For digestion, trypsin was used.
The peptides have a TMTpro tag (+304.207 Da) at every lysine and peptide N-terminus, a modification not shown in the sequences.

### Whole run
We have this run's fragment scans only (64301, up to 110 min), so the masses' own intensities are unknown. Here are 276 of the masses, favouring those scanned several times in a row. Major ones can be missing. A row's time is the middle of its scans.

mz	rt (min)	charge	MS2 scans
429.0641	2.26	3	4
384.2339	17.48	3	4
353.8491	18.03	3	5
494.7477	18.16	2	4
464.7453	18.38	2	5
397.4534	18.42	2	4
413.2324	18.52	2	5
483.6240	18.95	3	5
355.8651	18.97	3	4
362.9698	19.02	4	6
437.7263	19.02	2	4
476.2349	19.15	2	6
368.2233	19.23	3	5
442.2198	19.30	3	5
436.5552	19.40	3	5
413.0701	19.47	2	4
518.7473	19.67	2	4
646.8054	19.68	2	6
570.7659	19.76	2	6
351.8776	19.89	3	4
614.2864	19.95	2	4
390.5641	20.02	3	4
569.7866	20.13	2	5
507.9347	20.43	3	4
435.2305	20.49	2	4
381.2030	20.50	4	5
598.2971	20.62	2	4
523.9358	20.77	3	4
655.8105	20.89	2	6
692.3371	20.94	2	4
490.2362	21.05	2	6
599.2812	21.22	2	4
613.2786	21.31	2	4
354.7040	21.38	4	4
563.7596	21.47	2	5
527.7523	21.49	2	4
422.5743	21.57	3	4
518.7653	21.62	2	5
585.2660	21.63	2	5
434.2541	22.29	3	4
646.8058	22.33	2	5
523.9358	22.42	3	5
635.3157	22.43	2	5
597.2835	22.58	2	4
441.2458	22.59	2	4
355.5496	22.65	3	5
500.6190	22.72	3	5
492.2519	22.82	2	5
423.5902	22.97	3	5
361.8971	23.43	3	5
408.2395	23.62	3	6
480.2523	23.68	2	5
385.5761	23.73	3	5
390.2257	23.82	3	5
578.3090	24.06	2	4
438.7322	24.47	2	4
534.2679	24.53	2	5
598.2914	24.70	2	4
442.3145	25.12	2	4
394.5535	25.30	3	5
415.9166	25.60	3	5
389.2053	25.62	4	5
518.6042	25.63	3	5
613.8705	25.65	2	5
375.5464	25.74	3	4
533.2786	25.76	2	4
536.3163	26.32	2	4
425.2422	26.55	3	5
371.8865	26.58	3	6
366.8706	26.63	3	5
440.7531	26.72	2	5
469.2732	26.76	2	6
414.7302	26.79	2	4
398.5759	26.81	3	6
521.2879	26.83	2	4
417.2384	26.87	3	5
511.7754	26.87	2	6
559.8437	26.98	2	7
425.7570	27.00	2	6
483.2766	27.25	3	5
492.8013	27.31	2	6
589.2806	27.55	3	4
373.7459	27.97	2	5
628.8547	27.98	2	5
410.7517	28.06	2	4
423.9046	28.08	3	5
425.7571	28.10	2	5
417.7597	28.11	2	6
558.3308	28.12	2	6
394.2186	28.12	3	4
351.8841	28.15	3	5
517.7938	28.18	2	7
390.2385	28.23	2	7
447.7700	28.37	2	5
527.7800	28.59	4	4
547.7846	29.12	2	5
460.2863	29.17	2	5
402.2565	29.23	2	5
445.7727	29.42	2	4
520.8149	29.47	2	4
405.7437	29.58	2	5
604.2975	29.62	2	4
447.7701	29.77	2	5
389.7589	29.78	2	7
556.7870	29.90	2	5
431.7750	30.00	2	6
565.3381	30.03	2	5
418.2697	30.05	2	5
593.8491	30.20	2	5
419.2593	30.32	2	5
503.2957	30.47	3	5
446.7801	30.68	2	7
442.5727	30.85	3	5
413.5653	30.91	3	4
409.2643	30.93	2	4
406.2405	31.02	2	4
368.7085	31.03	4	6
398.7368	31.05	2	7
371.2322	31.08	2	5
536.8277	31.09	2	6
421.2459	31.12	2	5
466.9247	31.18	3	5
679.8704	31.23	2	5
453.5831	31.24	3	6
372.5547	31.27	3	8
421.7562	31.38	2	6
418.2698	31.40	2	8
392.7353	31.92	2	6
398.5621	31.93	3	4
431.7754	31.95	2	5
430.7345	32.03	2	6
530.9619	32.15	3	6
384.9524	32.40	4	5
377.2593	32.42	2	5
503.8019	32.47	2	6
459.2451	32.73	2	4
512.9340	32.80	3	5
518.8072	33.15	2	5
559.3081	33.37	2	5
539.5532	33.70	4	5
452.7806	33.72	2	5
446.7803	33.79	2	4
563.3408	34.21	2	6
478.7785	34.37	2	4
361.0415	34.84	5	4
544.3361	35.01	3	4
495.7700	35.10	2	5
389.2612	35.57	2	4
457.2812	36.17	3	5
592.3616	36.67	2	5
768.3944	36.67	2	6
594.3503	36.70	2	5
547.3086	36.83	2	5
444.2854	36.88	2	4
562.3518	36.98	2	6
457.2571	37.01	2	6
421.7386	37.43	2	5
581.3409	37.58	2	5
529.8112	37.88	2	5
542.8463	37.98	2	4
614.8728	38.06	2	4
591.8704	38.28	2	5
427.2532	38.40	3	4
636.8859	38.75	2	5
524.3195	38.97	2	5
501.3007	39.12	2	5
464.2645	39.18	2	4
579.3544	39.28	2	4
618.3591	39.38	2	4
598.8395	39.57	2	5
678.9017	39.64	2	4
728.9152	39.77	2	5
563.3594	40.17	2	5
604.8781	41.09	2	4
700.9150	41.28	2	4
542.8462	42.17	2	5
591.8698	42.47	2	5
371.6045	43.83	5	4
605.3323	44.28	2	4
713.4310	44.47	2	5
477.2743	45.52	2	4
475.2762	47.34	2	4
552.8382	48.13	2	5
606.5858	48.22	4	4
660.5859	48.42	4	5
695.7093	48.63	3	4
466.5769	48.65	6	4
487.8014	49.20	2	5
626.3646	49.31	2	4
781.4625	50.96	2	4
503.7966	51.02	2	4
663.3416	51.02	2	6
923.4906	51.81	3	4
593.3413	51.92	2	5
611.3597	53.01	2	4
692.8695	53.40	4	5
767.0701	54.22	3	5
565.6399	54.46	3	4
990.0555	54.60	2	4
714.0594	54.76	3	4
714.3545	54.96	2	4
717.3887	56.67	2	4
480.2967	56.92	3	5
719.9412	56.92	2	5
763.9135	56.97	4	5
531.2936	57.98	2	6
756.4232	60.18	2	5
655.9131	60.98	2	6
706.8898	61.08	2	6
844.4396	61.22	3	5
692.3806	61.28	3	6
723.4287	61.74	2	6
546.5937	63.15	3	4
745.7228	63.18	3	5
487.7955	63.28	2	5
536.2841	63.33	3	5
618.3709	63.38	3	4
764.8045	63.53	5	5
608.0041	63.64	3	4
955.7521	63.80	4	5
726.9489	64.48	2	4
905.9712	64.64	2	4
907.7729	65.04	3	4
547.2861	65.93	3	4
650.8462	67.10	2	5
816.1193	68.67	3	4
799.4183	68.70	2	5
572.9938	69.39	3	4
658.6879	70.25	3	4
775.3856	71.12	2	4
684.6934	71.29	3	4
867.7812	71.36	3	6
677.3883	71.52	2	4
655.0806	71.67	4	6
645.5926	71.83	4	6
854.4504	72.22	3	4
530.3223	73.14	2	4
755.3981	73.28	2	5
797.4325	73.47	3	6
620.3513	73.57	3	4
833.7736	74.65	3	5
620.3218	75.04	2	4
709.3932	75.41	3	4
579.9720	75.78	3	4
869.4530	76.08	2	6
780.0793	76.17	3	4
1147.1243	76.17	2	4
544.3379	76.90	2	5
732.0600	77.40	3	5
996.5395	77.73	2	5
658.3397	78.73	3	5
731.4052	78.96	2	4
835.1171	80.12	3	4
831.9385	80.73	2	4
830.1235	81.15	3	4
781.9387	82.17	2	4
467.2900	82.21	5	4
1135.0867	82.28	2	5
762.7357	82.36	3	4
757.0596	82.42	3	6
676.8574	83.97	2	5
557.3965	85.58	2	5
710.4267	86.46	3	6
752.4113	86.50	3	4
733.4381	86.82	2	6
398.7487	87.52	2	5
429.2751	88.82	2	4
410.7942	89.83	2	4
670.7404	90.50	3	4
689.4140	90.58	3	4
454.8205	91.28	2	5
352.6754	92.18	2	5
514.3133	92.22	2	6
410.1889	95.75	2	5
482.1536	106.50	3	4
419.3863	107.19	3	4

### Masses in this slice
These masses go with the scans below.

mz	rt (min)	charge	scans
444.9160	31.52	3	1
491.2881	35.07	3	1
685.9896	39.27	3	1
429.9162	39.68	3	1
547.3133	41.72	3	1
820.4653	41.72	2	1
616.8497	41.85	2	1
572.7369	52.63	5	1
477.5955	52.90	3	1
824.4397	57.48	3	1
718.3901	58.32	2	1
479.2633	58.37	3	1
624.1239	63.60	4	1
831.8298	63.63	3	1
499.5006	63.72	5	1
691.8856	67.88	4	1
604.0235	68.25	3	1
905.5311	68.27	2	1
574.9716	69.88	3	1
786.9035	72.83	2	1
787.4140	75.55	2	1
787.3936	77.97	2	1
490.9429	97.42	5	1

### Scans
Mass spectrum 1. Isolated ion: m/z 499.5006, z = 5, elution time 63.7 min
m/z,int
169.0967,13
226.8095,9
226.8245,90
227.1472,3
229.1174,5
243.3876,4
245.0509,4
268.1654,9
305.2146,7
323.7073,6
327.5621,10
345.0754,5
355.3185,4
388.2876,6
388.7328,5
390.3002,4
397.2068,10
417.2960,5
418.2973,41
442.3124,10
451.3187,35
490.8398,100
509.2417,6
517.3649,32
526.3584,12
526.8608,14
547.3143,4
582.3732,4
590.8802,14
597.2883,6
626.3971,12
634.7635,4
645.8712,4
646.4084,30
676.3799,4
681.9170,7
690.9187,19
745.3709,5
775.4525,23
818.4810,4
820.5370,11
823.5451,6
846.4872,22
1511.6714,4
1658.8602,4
Peptide call: LVEEAPAVEAEAPKK - high, 99%
Fragment matches: 451.32 is y1 | 442.31 is y2(2+) | 490.84 is y3(2+) | 327.56 is y3(3+) | 526.36 is y4(2+) | 590.88 is y5(2+) | 626.40 is y6(2+) | 690.92 is y7(2+) | 418.30 is b1 | 517.36 is b2 | 646.41 is b3 | 775.45 is b4 | 846.49 is b5 | 681.92 is y7-18(2+) | 390.30 is a1 | 169.10 is int(AP) | 229.12 is int(VE) | 268.17 is int(PAV) | 397.21 is int(PAVE) | 597.29 is int(PAVEAE) | 305.21 is whole tag | 526.86 is y4(2+) iso1

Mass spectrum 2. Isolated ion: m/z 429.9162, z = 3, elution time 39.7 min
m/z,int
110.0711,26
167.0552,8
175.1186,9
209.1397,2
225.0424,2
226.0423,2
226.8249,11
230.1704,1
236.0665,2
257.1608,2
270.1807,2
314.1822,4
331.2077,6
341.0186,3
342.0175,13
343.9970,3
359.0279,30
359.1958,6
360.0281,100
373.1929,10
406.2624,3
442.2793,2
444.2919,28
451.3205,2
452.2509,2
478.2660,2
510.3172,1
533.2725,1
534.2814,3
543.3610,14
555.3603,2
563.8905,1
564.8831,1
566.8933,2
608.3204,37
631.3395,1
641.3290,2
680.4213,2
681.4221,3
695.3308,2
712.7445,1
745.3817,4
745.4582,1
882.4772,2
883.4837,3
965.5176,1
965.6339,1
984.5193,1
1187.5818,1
Peptide call: TSDHVLGVR - high, 99%
Fragment matches: 175.12 is y1 | 331.21 is y3 | 444.29 is y4 | 543.36 is y5 | 680.42 is y6 | 882.48 is y8 | 406.26 is b1 | 608.32 is b3 | 745.38 is b4 | 373.19 is b4(2+) | 257.16 is y2-17 | 314.18 is y3-17 | 270.18 is int(VLG) | 110.07 is H immonium

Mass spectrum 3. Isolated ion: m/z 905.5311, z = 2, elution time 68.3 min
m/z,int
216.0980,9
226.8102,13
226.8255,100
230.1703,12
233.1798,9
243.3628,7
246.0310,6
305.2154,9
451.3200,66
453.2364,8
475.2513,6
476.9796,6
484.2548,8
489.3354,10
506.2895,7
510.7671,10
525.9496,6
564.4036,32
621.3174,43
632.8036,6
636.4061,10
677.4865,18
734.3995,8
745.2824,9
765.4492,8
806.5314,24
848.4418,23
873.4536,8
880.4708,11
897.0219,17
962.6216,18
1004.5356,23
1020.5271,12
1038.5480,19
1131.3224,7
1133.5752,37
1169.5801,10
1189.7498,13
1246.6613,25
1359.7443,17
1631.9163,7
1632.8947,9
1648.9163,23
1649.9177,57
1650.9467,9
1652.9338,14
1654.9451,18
Peptide call: GSGDLNGVEIIK - high, 99%
Fragment matches: 451.32 is y1 | 564.40 is y2 | 677.49 is y3 | 806.53 is y4 | 962.62 is y6 | 1189.75 is y8 | 506.29 is b3 | 621.32 is b4 | 734.40 is b5 | 848.44 is b6 | 1004.54 is b8 | 1133.58 is b9 | 1246.66 is b10 | 1359.74 is b11 | 897.02 is prec-17(2+) | 305.22 is whole tag

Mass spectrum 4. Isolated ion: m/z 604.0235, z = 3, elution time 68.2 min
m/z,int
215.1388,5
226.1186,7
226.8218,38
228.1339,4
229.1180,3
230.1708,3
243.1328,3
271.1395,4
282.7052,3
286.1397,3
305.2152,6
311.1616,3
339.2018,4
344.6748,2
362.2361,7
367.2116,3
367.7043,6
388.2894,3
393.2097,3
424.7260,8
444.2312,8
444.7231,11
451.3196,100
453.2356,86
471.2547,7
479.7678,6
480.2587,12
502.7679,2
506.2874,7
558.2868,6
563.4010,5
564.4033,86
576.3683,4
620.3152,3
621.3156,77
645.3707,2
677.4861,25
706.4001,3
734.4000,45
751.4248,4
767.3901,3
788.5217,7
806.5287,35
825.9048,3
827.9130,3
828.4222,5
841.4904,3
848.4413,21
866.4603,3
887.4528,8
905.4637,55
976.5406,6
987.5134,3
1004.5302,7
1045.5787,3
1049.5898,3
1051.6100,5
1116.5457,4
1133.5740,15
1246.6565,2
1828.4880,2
Same neutral mass as scan 3, in a different charge state and at about the same time. Recurring here: scan 3's b6, b8, b9, b10, y1, y2, y3 and y4.
Peptide call: GSGDLNGVEIIK - high, 99%
Fragment matches: 451.32 is y1 | 564.40 is y2 | 282.71 is y2(2+) | 677.49 is y3 | 806.53 is y4 | 362.24 is b1 | 506.29 is b3 | 621.32 is b4 | 734.40 is b5 | 848.44 is b6 | 905.46 is b7 | 1004.53 is b8 | 1133.57 is b9 | 1246.66 is b10 | 788.52 is y4-18 | 887.45 is b7-18 | 987.51 is b8-17 | 1116.55 is b9-17 | 706.40 is a5 | 976.54 is a8 | 215.14 is int(EI-28) | 228.13 is int(LN) | 229.12 is int(DL) | 243.13 is int(EI) | 271.14 is int(NGV) | 286.14 is int(GDL) | 305.22 is whole tag

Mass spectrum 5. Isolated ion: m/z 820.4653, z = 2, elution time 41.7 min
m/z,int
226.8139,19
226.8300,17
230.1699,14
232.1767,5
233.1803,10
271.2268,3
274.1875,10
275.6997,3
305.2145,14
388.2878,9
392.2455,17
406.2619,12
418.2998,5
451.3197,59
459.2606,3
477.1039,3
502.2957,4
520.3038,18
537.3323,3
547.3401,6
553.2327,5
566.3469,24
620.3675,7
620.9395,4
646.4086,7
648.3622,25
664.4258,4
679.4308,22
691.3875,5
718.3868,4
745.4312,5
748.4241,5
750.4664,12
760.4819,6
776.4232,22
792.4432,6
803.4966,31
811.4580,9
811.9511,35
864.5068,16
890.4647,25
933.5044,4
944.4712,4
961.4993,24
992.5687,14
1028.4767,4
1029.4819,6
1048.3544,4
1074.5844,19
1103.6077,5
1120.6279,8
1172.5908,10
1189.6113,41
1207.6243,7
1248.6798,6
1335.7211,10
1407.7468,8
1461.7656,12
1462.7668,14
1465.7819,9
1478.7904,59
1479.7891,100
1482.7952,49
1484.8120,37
Peptide call: SQQQNALDK - high, 99%
Fragment matches: 451.32 is y1 | 566.35 is y2 | 679.43 is y3 | 750.47 is y4 | 864.51 is y5 | 992.57 is y6 | 1120.63 is y7 | 1248.68 is y8 | 392.25 is b1 | 520.30 is b2 | 648.36 is b3 | 776.42 is b4 | 890.46 is b5 | 961.50 is b6 | 1074.58 is b7 | 1189.61 is b8 | 1103.61 is y7-17 | 502.30 is b2-18 | 944.47 is b6-17 | 1172.59 is b8-17 | 620.37 is a3 | 748.42 is a4 | 933.50 is a6 | 811.46 is prec-18(2+) | 811.95 is prec-17(2+) | 305.21 is whole tag

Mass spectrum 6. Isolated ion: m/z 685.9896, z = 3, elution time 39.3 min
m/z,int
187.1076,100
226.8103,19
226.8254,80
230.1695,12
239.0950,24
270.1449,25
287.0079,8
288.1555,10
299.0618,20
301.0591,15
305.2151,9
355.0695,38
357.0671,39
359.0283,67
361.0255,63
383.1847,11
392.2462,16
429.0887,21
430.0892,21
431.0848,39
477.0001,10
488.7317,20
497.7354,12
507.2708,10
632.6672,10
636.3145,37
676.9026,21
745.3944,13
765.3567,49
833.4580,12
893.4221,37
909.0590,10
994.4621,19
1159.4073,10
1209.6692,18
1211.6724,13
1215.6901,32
Peptide call: SDEEQTSTTTDTPATPA - high, 99%
Fragment matches: 187.11 is y2 | 288.16 is y3 | 392.25 is b1 | 507.27 is b2 | 636.31 is b3 | 765.36 is b4 | 893.42 is b5 | 994.46 is b6 | 270.14 is y3-18 | 305.22 is whole tag

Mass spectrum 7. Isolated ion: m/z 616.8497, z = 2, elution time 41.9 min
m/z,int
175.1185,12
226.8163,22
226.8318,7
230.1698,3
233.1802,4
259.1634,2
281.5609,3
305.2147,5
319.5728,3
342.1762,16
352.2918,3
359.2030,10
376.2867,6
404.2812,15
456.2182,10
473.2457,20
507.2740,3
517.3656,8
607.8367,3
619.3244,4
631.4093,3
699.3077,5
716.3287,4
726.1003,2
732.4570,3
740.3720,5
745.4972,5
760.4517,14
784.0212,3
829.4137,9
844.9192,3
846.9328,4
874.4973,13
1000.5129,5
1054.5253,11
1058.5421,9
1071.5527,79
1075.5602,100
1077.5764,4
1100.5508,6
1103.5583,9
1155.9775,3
Peptide call: VLNENPSR - high, 99%
Fragment matches: 175.12 is y1 | 359.20 is y3 | 473.25 is y4 | 716.33 is y6 | 829.41 is y7 | 404.28 is b1 | 517.37 is b2 | 631.41 is b3 | 760.45 is b4 | 874.50 is b5 | 342.18 is y3-17 | 456.22 is y4-17 | 699.31 is y6-17 | 376.29 is a1 | 732.46 is a4 | 607.84 is prec-18(2+) | 305.21 is whole tag

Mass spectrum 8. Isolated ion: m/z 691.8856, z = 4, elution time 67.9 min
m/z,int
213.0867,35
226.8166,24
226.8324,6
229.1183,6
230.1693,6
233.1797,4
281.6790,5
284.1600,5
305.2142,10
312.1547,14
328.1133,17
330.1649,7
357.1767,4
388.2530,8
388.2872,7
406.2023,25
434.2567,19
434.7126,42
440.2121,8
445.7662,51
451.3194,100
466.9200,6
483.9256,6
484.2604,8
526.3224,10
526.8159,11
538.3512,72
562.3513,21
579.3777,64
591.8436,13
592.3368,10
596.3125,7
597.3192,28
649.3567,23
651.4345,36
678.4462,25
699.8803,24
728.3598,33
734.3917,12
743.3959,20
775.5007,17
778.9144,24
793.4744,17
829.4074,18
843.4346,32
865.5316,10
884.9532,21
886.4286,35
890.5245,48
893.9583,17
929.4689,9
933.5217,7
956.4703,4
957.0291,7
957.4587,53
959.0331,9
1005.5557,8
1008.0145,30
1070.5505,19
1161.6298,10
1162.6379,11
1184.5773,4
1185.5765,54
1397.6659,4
Peptide call: EKGQMN[Deamidated]TSAETIDVLSK - medium, 70% / EKGQ[Deamidated]MNTSAETIDVLSK - very low, 25%
These differ only in where the modification sits.
Fragment matches, taking the likeliest candidate: 451.32 is y1 | 538.35 is y2 | 651.43 is y3 | 865.53 is y5 | 434.26 is b1 | 526.32 is b4(2+) | 591.84 is b5(2+) | 649.36 is b6(2+) | 699.88 is b7(2+) | 743.40 is b8(2+) | 778.91 is b9(2+) | 843.43 is b10(2+) | 893.96 is b11(2+) | 1008.01 is b13(2+) | 734.39 is b8-18(2+) | 884.95 is b11-18(2+) | 312.15 is int(TID-18) | 330.16 is int(TID) | 305.21 is whole tag

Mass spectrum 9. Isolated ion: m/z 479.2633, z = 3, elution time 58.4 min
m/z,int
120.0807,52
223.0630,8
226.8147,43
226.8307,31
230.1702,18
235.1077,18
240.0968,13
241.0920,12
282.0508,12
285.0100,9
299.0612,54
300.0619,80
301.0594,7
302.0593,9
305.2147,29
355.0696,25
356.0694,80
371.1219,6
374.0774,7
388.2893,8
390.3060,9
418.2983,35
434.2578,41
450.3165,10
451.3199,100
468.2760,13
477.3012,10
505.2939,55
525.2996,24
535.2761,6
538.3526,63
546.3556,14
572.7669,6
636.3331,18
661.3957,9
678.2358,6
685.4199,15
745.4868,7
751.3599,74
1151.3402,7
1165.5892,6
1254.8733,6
Peptide call: EAMDFSK - high, 99%
Fragment matches: 451.32 is y1 | 538.35 is y2 | 685.42 is y3 | 434.26 is b1 | 505.29 is b2 | 636.33 is b3 | 751.36 is b4 | 477.30 is a2 | 235.11 is int(FS) | 120.08 is F immonium | 305.21 is whole tag

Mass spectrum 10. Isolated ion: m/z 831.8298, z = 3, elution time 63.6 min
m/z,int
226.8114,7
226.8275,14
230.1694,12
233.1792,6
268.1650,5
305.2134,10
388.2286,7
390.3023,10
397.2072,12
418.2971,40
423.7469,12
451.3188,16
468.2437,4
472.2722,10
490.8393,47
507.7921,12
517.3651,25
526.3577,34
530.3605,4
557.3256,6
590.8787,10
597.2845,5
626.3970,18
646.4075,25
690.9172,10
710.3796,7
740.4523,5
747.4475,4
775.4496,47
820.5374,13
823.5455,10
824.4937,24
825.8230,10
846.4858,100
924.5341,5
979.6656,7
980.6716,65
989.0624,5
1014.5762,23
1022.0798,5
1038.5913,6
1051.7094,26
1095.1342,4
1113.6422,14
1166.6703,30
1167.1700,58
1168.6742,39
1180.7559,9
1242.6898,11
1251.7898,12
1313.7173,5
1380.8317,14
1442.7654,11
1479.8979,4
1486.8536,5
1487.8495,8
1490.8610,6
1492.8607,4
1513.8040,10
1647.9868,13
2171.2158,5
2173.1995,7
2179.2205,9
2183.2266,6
The same neutral mass as scan 1, in a different charge state and at about the same time. Shared peaks include that scan's b4, b5, y1, y3(2+), y4(2+), y5(2+), y6(2+) and y7(2+).
Peptide call: LVEEAPAVEAEAPKK - high, 99%
Fragment matches: 451.32 is y1 | 980.67 is y3 | 490.84 is y3(2+) | 1051.71 is y4 | 526.36 is y4(2+) | 1180.76 is y5 | 590.88 is y5(2+) | 1251.79 is y6 | 626.40 is y6(2+) | 1380.83 is y7 | 690.92 is y7(2+) | 1479.90 is y8 | 740.45 is y8(2+) | 1647.99 is y10 | 824.49 is y10(2+) | 924.53 is y12(2+) | 989.06 is y13(2+) | 1038.59 is y14(2+) | 418.30 is b1 | 517.37 is b2 | 646.41 is b3 | 775.45 is b4 | 846.49 is b5 | 1014.58 is b7 | 1113.64 is b8 | 1242.69 is b9 | 1313.72 is b10 | 1442.77 is b11 | 1513.80 is b12 | 1022.08 is b14(2+) | 390.30 is a1 | 825.82 is prec-18(3+) | 268.17 is int(PAV) | 397.21 is int(PAVE) | 468.24 is int(PAVEA) | 530.36 is int(PK) | 597.28 is int(PAVEAE) | 305.21 is whole tag

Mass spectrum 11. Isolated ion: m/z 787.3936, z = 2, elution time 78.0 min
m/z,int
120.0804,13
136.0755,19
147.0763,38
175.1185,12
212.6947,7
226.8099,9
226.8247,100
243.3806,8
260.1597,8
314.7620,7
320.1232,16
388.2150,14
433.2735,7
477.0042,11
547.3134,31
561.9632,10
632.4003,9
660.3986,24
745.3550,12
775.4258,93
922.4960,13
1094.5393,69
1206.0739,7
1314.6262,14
Peptide call: GANLDFGDYGLQ - high, 99%
Fragment matches: 147.08 is y1 | 260.16 is y2 | 433.27 is b2 | 547.31 is b3 | 660.40 is b4 | 775.43 is b5 | 922.50 is b6 | 1094.54 is b8 | 1314.63 is b10 | 632.40 is a4 | 320.12 is int(DFG) | 120.08 is F immonium | 136.08 is Y immonium

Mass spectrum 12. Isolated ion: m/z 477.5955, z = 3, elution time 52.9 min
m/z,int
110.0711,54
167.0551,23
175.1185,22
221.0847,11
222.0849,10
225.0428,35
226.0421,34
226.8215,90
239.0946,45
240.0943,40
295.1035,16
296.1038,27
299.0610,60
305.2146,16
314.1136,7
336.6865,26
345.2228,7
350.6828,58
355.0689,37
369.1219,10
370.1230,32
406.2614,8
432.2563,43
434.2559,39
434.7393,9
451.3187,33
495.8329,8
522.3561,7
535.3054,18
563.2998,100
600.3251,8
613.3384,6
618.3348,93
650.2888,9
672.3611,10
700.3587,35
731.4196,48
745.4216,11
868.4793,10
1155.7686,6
Peptide call: EEHLWSVAR - high, 99%
Fragment matches: 175.12 is y1 | 345.22 is y3 | 432.26 is y4 | 618.33 is y5 | 731.42 is y6 | 868.48 is y7 | 434.74 is y7(2+) | 434.26 is b1 | 563.30 is b2 | 700.36 is b3 | 350.68 is b3(2+) | 600.33 is y5-18 | 406.26 is a1 | 535.31 is a2 | 672.36 is a3 | 110.07 is H immonium | 305.21 is whole tag

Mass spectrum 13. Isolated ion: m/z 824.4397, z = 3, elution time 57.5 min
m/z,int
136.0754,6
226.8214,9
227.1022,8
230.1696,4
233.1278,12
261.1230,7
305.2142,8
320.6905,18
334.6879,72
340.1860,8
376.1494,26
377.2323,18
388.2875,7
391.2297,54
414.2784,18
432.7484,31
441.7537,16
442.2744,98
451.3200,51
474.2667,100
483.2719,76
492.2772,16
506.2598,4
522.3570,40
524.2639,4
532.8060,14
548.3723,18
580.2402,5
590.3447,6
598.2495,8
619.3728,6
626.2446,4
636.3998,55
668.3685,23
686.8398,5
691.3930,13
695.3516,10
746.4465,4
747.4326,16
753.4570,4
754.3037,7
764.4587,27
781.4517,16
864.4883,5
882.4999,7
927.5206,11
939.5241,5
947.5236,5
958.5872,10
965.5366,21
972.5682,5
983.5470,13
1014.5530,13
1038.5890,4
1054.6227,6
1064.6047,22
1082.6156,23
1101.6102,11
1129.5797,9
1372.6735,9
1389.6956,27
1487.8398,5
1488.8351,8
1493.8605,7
Peptide call: HPEITTVPYDSYQNAK - high, 99%
Fragment matches: 451.32 is y1 | 522.36 is y2 | 636.40 is y3 | 764.46 is y4 | 927.52 is y5 | 1014.55 is y6 | 1129.58 is y7 | 1389.70 is y9 | 695.35 is y9(2+) | 442.27 is b1 | 668.37 is b3 | 334.69 is b3(2+) | 781.45 is b4 | 391.23 is b4(2+) | 882.50 is b5 | 441.75 is b5(2+) | 983.55 is b6 | 492.28 is b6(2+) | 1082.62 is b7 | 619.37 is y3-17 | 746.45 is y4-18 | 747.43 is y4-17 | 1372.67 is y9-17 | 686.84 is y9-17(2+) | 864.49 is b5-18 | 432.75 is b5-18(2+) | 965.54 is b6-18 | 483.27 is b6-18(2+) | 1064.60 is b7-18 | 532.81 is b7-18(2+) | 414.28 is a1 | 753.46 is a4 | 1054.62 is a7 | 227.10 is int(PE) | 233.13 is int(PY-28) | 261.12 is int(PY) | 340.19 is int(PEI) | 376.15 is int(PYD) | 626.24 is int(PYDSY) | 754.30 is int(PYDSYQ) | 136.08 is Y immonium | 305.21 is whole tag
Likely co-fragmented peptide: GEVTPLAEPK, 2+, precursor 824.99. Ions: 548.37 is y2 | 590.34 is b3 | 691.39 is b4 | 958.59 is y6 | 972.57 is b7 | 1101.61 is b8

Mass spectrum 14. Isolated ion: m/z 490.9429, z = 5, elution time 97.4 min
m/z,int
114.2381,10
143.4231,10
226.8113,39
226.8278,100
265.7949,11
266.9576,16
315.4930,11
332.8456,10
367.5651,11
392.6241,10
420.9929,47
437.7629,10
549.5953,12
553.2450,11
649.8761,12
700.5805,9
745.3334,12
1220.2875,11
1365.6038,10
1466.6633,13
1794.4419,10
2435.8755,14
Peptide call: none found

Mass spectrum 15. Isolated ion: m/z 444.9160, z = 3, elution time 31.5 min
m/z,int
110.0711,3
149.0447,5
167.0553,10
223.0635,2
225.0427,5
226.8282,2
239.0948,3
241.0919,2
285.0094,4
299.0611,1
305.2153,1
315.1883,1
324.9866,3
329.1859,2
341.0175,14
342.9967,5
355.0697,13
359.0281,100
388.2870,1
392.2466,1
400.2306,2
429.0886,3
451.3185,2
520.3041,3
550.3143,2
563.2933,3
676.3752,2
Peptide call: SQHIYPQR - fairly high, 90%
Fragment matches: 400.23 is y3 | 563.29 is y4 | 676.38 is y5 | 392.25 is b1 | 520.30 is b2 | 329.19 is b3(2+) | 110.07 is H immonium | 305.22 is whole tag

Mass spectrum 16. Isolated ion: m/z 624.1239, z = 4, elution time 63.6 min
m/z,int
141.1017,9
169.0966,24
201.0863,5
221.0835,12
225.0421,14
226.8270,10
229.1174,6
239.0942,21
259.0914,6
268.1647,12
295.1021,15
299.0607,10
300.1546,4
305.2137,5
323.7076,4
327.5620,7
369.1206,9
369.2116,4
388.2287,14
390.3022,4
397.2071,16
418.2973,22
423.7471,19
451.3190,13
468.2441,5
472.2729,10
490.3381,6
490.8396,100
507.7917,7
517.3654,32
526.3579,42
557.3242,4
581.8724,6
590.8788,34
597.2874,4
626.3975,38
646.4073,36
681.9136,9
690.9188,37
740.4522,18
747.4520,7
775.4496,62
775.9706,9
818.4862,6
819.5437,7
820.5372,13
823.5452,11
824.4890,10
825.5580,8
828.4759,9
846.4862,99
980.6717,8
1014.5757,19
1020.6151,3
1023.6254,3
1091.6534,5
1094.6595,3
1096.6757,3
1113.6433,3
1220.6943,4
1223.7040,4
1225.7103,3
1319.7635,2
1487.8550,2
The same neutral mass as scan 1, in a different charge state and at about the same time. Recurring here: scan 1's b5, y1, y3(2+), y3(3+), y4(2+), y5(2+), y6(2+) and y7(2+).
Peptide call: LVEEAPAVEAEAPKK - high, 99%
Fragment matches: 451.32 is y1 | 980.67 is y3 | 490.84 is y3(2+) | 327.56 is y3(3+) | 526.36 is y4(2+) | 590.88 is y5(2+) | 626.40 is y6(2+) | 690.92 is y7(2+) | 740.45 is y8(2+) | 775.97 is y9(2+) | 418.30 is b1 | 517.37 is b2 | 646.41 is b3 | 775.45 is b4 | 846.49 is b5 | 1014.58 is b7 | 1113.64 is b8 | 581.87 is y5-18(2+) | 681.91 is y7-18(2+) | 828.48 is b5-18 | 390.30 is a1 | 747.45 is a4 | 818.49 is a5 | 141.10 is int(AP-28) | 169.10 is int(AP) | 201.09 is int(EA) | 229.12 is int(VE) | 259.09 is int(EE) | 268.16 is int(PAV) | 300.15 is int(AVE) | 397.21 is int(PAVE) | 468.24 is int(PAVEA) | 597.29 is int(PAVEAE) | 305.21 is whole tag

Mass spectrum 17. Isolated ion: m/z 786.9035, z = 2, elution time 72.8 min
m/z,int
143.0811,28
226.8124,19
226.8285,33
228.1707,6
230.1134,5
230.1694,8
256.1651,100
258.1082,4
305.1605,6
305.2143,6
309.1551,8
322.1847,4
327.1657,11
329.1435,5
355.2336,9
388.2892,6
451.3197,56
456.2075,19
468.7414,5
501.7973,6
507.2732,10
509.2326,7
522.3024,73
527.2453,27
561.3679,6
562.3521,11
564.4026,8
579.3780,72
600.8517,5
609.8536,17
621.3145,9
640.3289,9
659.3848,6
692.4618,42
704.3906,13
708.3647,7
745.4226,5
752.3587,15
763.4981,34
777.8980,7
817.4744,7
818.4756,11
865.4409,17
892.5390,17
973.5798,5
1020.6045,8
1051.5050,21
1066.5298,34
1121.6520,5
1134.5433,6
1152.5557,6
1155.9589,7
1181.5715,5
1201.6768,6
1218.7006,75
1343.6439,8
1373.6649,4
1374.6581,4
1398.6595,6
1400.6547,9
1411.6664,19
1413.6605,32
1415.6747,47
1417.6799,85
Peptide call: SDNMIADTVFR - high, 99%
Fragment matches: 322.18 is y2 | 522.30 is y4 | 708.36 is y6 | 1066.53 is y9 | 1181.57 is y10 | 507.27 is b2 | 621.31 is b3 | 752.36 is b4 | 865.44 is b5 | 1051.51 is b7 | 1152.56 is b8 | 305.16 is y2-17 | 1134.54 is b8-18 | 777.90 is prec-18(2+) | 305.21 is whole tag

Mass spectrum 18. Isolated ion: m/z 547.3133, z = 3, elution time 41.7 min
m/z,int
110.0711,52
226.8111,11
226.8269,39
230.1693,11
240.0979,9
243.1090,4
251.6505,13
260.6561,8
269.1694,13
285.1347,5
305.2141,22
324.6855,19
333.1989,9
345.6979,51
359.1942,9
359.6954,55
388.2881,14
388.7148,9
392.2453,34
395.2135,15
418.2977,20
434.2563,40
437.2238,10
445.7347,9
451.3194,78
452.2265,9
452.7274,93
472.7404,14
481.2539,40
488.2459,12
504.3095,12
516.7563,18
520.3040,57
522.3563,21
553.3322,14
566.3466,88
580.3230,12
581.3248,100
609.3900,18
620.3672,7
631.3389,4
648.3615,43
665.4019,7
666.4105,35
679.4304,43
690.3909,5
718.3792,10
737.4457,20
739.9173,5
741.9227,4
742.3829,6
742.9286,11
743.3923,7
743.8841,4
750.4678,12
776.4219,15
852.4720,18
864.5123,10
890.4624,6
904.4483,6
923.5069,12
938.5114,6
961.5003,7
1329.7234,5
Same neutral mass as scan 5, in a different charge state and at about the same time. Recurring here: scan 5's b4, b5, b6, y1, y2, y3, y4 and y5.
Peptide call: SQQQNALDK - high, 99%
Fragment matches: 451.32 is y1 | 566.35 is y2 | 679.43 is y3 | 750.47 is y4 | 864.51 is y5 | 392.25 is b1 | 520.30 is b2 | 648.36 is b3 | 776.42 is b4 | 890.46 is b5 | 961.50 is b6 | 631.34 is b3-17 | 620.37 is a3 | 305.21 is whole tag
Likely co-fragmented peptide: EFHADAGSAK, 3+, precursor 547.63. Ions: 522.36 is y2 | 581.32 is b2 | 609.39 is y3 | 666.41 is y4 | 718.38 is b3 | 737.45 is y5 | 852.47 is y6 | 904.45 is b5 | 923.51 is y7

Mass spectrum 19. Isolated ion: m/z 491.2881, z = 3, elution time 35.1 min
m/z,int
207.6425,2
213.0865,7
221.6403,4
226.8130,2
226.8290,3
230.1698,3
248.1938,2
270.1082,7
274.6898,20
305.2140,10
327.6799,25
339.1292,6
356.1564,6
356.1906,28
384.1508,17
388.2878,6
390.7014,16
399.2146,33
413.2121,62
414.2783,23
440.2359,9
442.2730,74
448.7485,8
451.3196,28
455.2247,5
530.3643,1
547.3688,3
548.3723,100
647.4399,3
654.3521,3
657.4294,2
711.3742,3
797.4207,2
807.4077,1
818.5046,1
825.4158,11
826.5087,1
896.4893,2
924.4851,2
Peptide call: HPDGNVPK - high, 99%
Fragment matches: 451.32 is y1 | 548.37 is y2 | 274.69 is y2(2+) | 647.44 is y3 | 818.50 is y5 | 442.27 is b1 | 221.64 is b1(2+) | 654.35 is b3 | 327.68 is b3(2+) | 711.37 is b4 | 356.19 is b4(2+) | 825.42 is b5 | 413.21 is b5(2+) | 924.49 is b6 | 530.36 is y2-18 | 807.41 is b5-18 | 414.28 is a1 | 797.42 is a5 | 896.49 is a6 | 213.09 is int(PD) | 270.11 is int(PDG) | 384.15 is int(PDGN) | 305.21 is whole tag

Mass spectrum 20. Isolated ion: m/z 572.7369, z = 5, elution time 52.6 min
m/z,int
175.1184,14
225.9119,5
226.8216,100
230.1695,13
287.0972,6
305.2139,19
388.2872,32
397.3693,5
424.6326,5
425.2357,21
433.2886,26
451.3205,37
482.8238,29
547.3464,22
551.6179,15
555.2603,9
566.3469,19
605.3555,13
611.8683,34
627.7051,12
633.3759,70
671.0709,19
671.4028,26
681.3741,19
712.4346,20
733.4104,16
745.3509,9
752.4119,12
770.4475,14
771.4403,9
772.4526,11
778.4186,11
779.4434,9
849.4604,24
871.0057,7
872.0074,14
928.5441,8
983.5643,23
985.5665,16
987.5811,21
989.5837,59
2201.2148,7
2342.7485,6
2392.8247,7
Peptide call: KQVEEAGDKLPADDK - high, 99%
Fragment matches: 451.32 is y1 | 566.35 is y2 | 681.37 is y3 | 752.41 is y4 | 849.46 is y5 | 425.24 is y5(2+) | 433.29 is b2(2+) | 482.82 is b3(2+) | 547.35 is b4(2+) | 611.87 is b5(2+) | 733.41 is b8(2+) | 633.38 is b9(3+) | 671.07 is b10(3+) | 605.36 is int(GDK) | 305.21 is whole tag | 671.40 is b10(3+) iso1

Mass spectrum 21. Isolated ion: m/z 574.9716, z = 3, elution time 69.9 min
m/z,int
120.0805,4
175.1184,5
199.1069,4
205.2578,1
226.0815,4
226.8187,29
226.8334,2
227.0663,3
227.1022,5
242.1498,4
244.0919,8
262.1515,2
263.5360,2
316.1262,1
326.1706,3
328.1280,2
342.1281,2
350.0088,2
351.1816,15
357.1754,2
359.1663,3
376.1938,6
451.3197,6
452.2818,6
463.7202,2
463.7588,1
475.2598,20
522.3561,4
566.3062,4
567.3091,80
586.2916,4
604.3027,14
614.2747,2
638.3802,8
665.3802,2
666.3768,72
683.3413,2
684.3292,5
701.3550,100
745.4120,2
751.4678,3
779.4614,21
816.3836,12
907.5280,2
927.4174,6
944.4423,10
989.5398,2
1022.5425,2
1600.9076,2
Peptide call: FDVLQDPEVNSR - high, 99%
Fragment matches: 175.12 is y1 | 262.15 is y2 | 376.19 is y3 | 475.26 is y4 | 604.30 is y5 | 701.36 is y6 | 351.18 is y6(2+) | 816.38 is y7 | 944.44 is y8 | 452.28 is b1 | 567.31 is b2 | 666.38 is b3 | 779.46 is b4 | 1022.54 is b6 | 359.17 is y3-17 | 586.29 is y5-18 | 683.34 is y6-18 | 684.33 is y6-17 | 927.42 is y8-17 | 463.72 is y8-18(2+) | 638.38 is a3 | 751.47 is a4 | 199.11 is int(PE-28) | 227.10 is int(PE) | 242.15 is int(LQ) | 244.09 is int(QD) | 326.17 is int(PEV) | 342.13 is int(DPE) | 357.18 is int(LQD) | 120.08 is F immonium

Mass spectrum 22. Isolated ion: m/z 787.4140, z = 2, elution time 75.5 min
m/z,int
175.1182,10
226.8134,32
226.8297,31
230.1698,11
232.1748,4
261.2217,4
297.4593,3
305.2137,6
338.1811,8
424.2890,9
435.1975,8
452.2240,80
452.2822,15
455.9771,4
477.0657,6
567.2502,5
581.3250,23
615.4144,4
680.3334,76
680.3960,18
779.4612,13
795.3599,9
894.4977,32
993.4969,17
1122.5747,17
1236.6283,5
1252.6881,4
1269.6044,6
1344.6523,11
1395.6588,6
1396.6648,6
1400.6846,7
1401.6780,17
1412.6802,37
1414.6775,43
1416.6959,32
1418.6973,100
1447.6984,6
Peptide call: FEVVDIDNYR - high, 99%
Fragment matches: 175.12 is y1 | 338.18 is y2 | 452.22 is y3 | 567.25 is y4 | 680.33 is y5 | 795.36 is y6 | 993.50 is y8 | 452.28 is b1 | 581.33 is b2 | 680.40 is b3 | 779.46 is b4 | 1236.63 is b8 | 435.20 is y3-17 | 424.29 is a1 | 305.21 is whole tag

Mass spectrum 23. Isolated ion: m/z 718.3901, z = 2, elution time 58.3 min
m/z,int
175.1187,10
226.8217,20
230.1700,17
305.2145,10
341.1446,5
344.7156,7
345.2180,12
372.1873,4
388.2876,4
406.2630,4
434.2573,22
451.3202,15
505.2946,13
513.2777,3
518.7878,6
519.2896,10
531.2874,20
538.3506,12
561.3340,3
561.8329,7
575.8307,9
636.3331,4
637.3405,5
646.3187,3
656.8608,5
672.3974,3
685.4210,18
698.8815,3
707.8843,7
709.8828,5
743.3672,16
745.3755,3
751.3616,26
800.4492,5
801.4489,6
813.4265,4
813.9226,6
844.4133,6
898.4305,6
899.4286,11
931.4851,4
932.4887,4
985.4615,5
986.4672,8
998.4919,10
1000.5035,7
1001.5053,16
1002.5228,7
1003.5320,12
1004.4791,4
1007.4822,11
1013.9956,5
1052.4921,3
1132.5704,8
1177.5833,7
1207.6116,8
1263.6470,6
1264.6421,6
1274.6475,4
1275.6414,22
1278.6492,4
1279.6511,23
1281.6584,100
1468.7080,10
Same neutral mass as scan 9, in a different charge state and at about the same time. Shared peaks include that scan's b1, b2, b3, b4, y1, y2 and y3.
Peptide call: EAMDFSK - high, 99%
Fragment matches: 451.32 is y1 | 538.35 is y2 | 685.42 is y3 | 800.45 is y4 | 931.49 is y5 | 1002.52 is y6 | 434.26 is b1 | 505.29 is b2 | 636.33 is b3 | 751.36 is b4 | 898.43 is b5 | 985.46 is b6 | 406.26 is a1 | 709.88 is prec-17(2+) | 305.21 is whole tag

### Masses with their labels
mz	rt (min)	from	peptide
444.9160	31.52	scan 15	SQHIYPQR
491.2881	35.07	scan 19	HPDGNVPK
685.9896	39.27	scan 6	SDEEQTSTTTDTPATPA
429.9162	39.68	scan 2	TSDHVLGVR
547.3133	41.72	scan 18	SQQQNALDK
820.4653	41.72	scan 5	SQQQNALDK
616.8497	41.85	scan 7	VLNENPSR
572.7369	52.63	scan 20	KQVEEAGDKLPADDK
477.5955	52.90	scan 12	EEHLWSVAR
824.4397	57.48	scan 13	HPEITTVPYDSYQNAK
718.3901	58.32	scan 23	EAMDFSK
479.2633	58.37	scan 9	EAMDFSK
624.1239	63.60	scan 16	LVEEAPAVEAEAPKK
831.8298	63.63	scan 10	LVEEAPAVEAEAPKK
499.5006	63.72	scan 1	LVEEAPAVEAEAPKK
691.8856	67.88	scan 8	EKGQMN[Deamidated]TSAETIDVLSK (site uncertain)
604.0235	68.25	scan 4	GSGDLNGVEIIK
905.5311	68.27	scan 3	GSGDLNGVEIIK
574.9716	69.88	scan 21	FDVLQDPEVNSR
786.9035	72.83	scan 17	SDNMIADTVFR
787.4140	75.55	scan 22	FEVVDIDNYR
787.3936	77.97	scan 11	GANLDFGDYGLQ
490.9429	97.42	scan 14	no label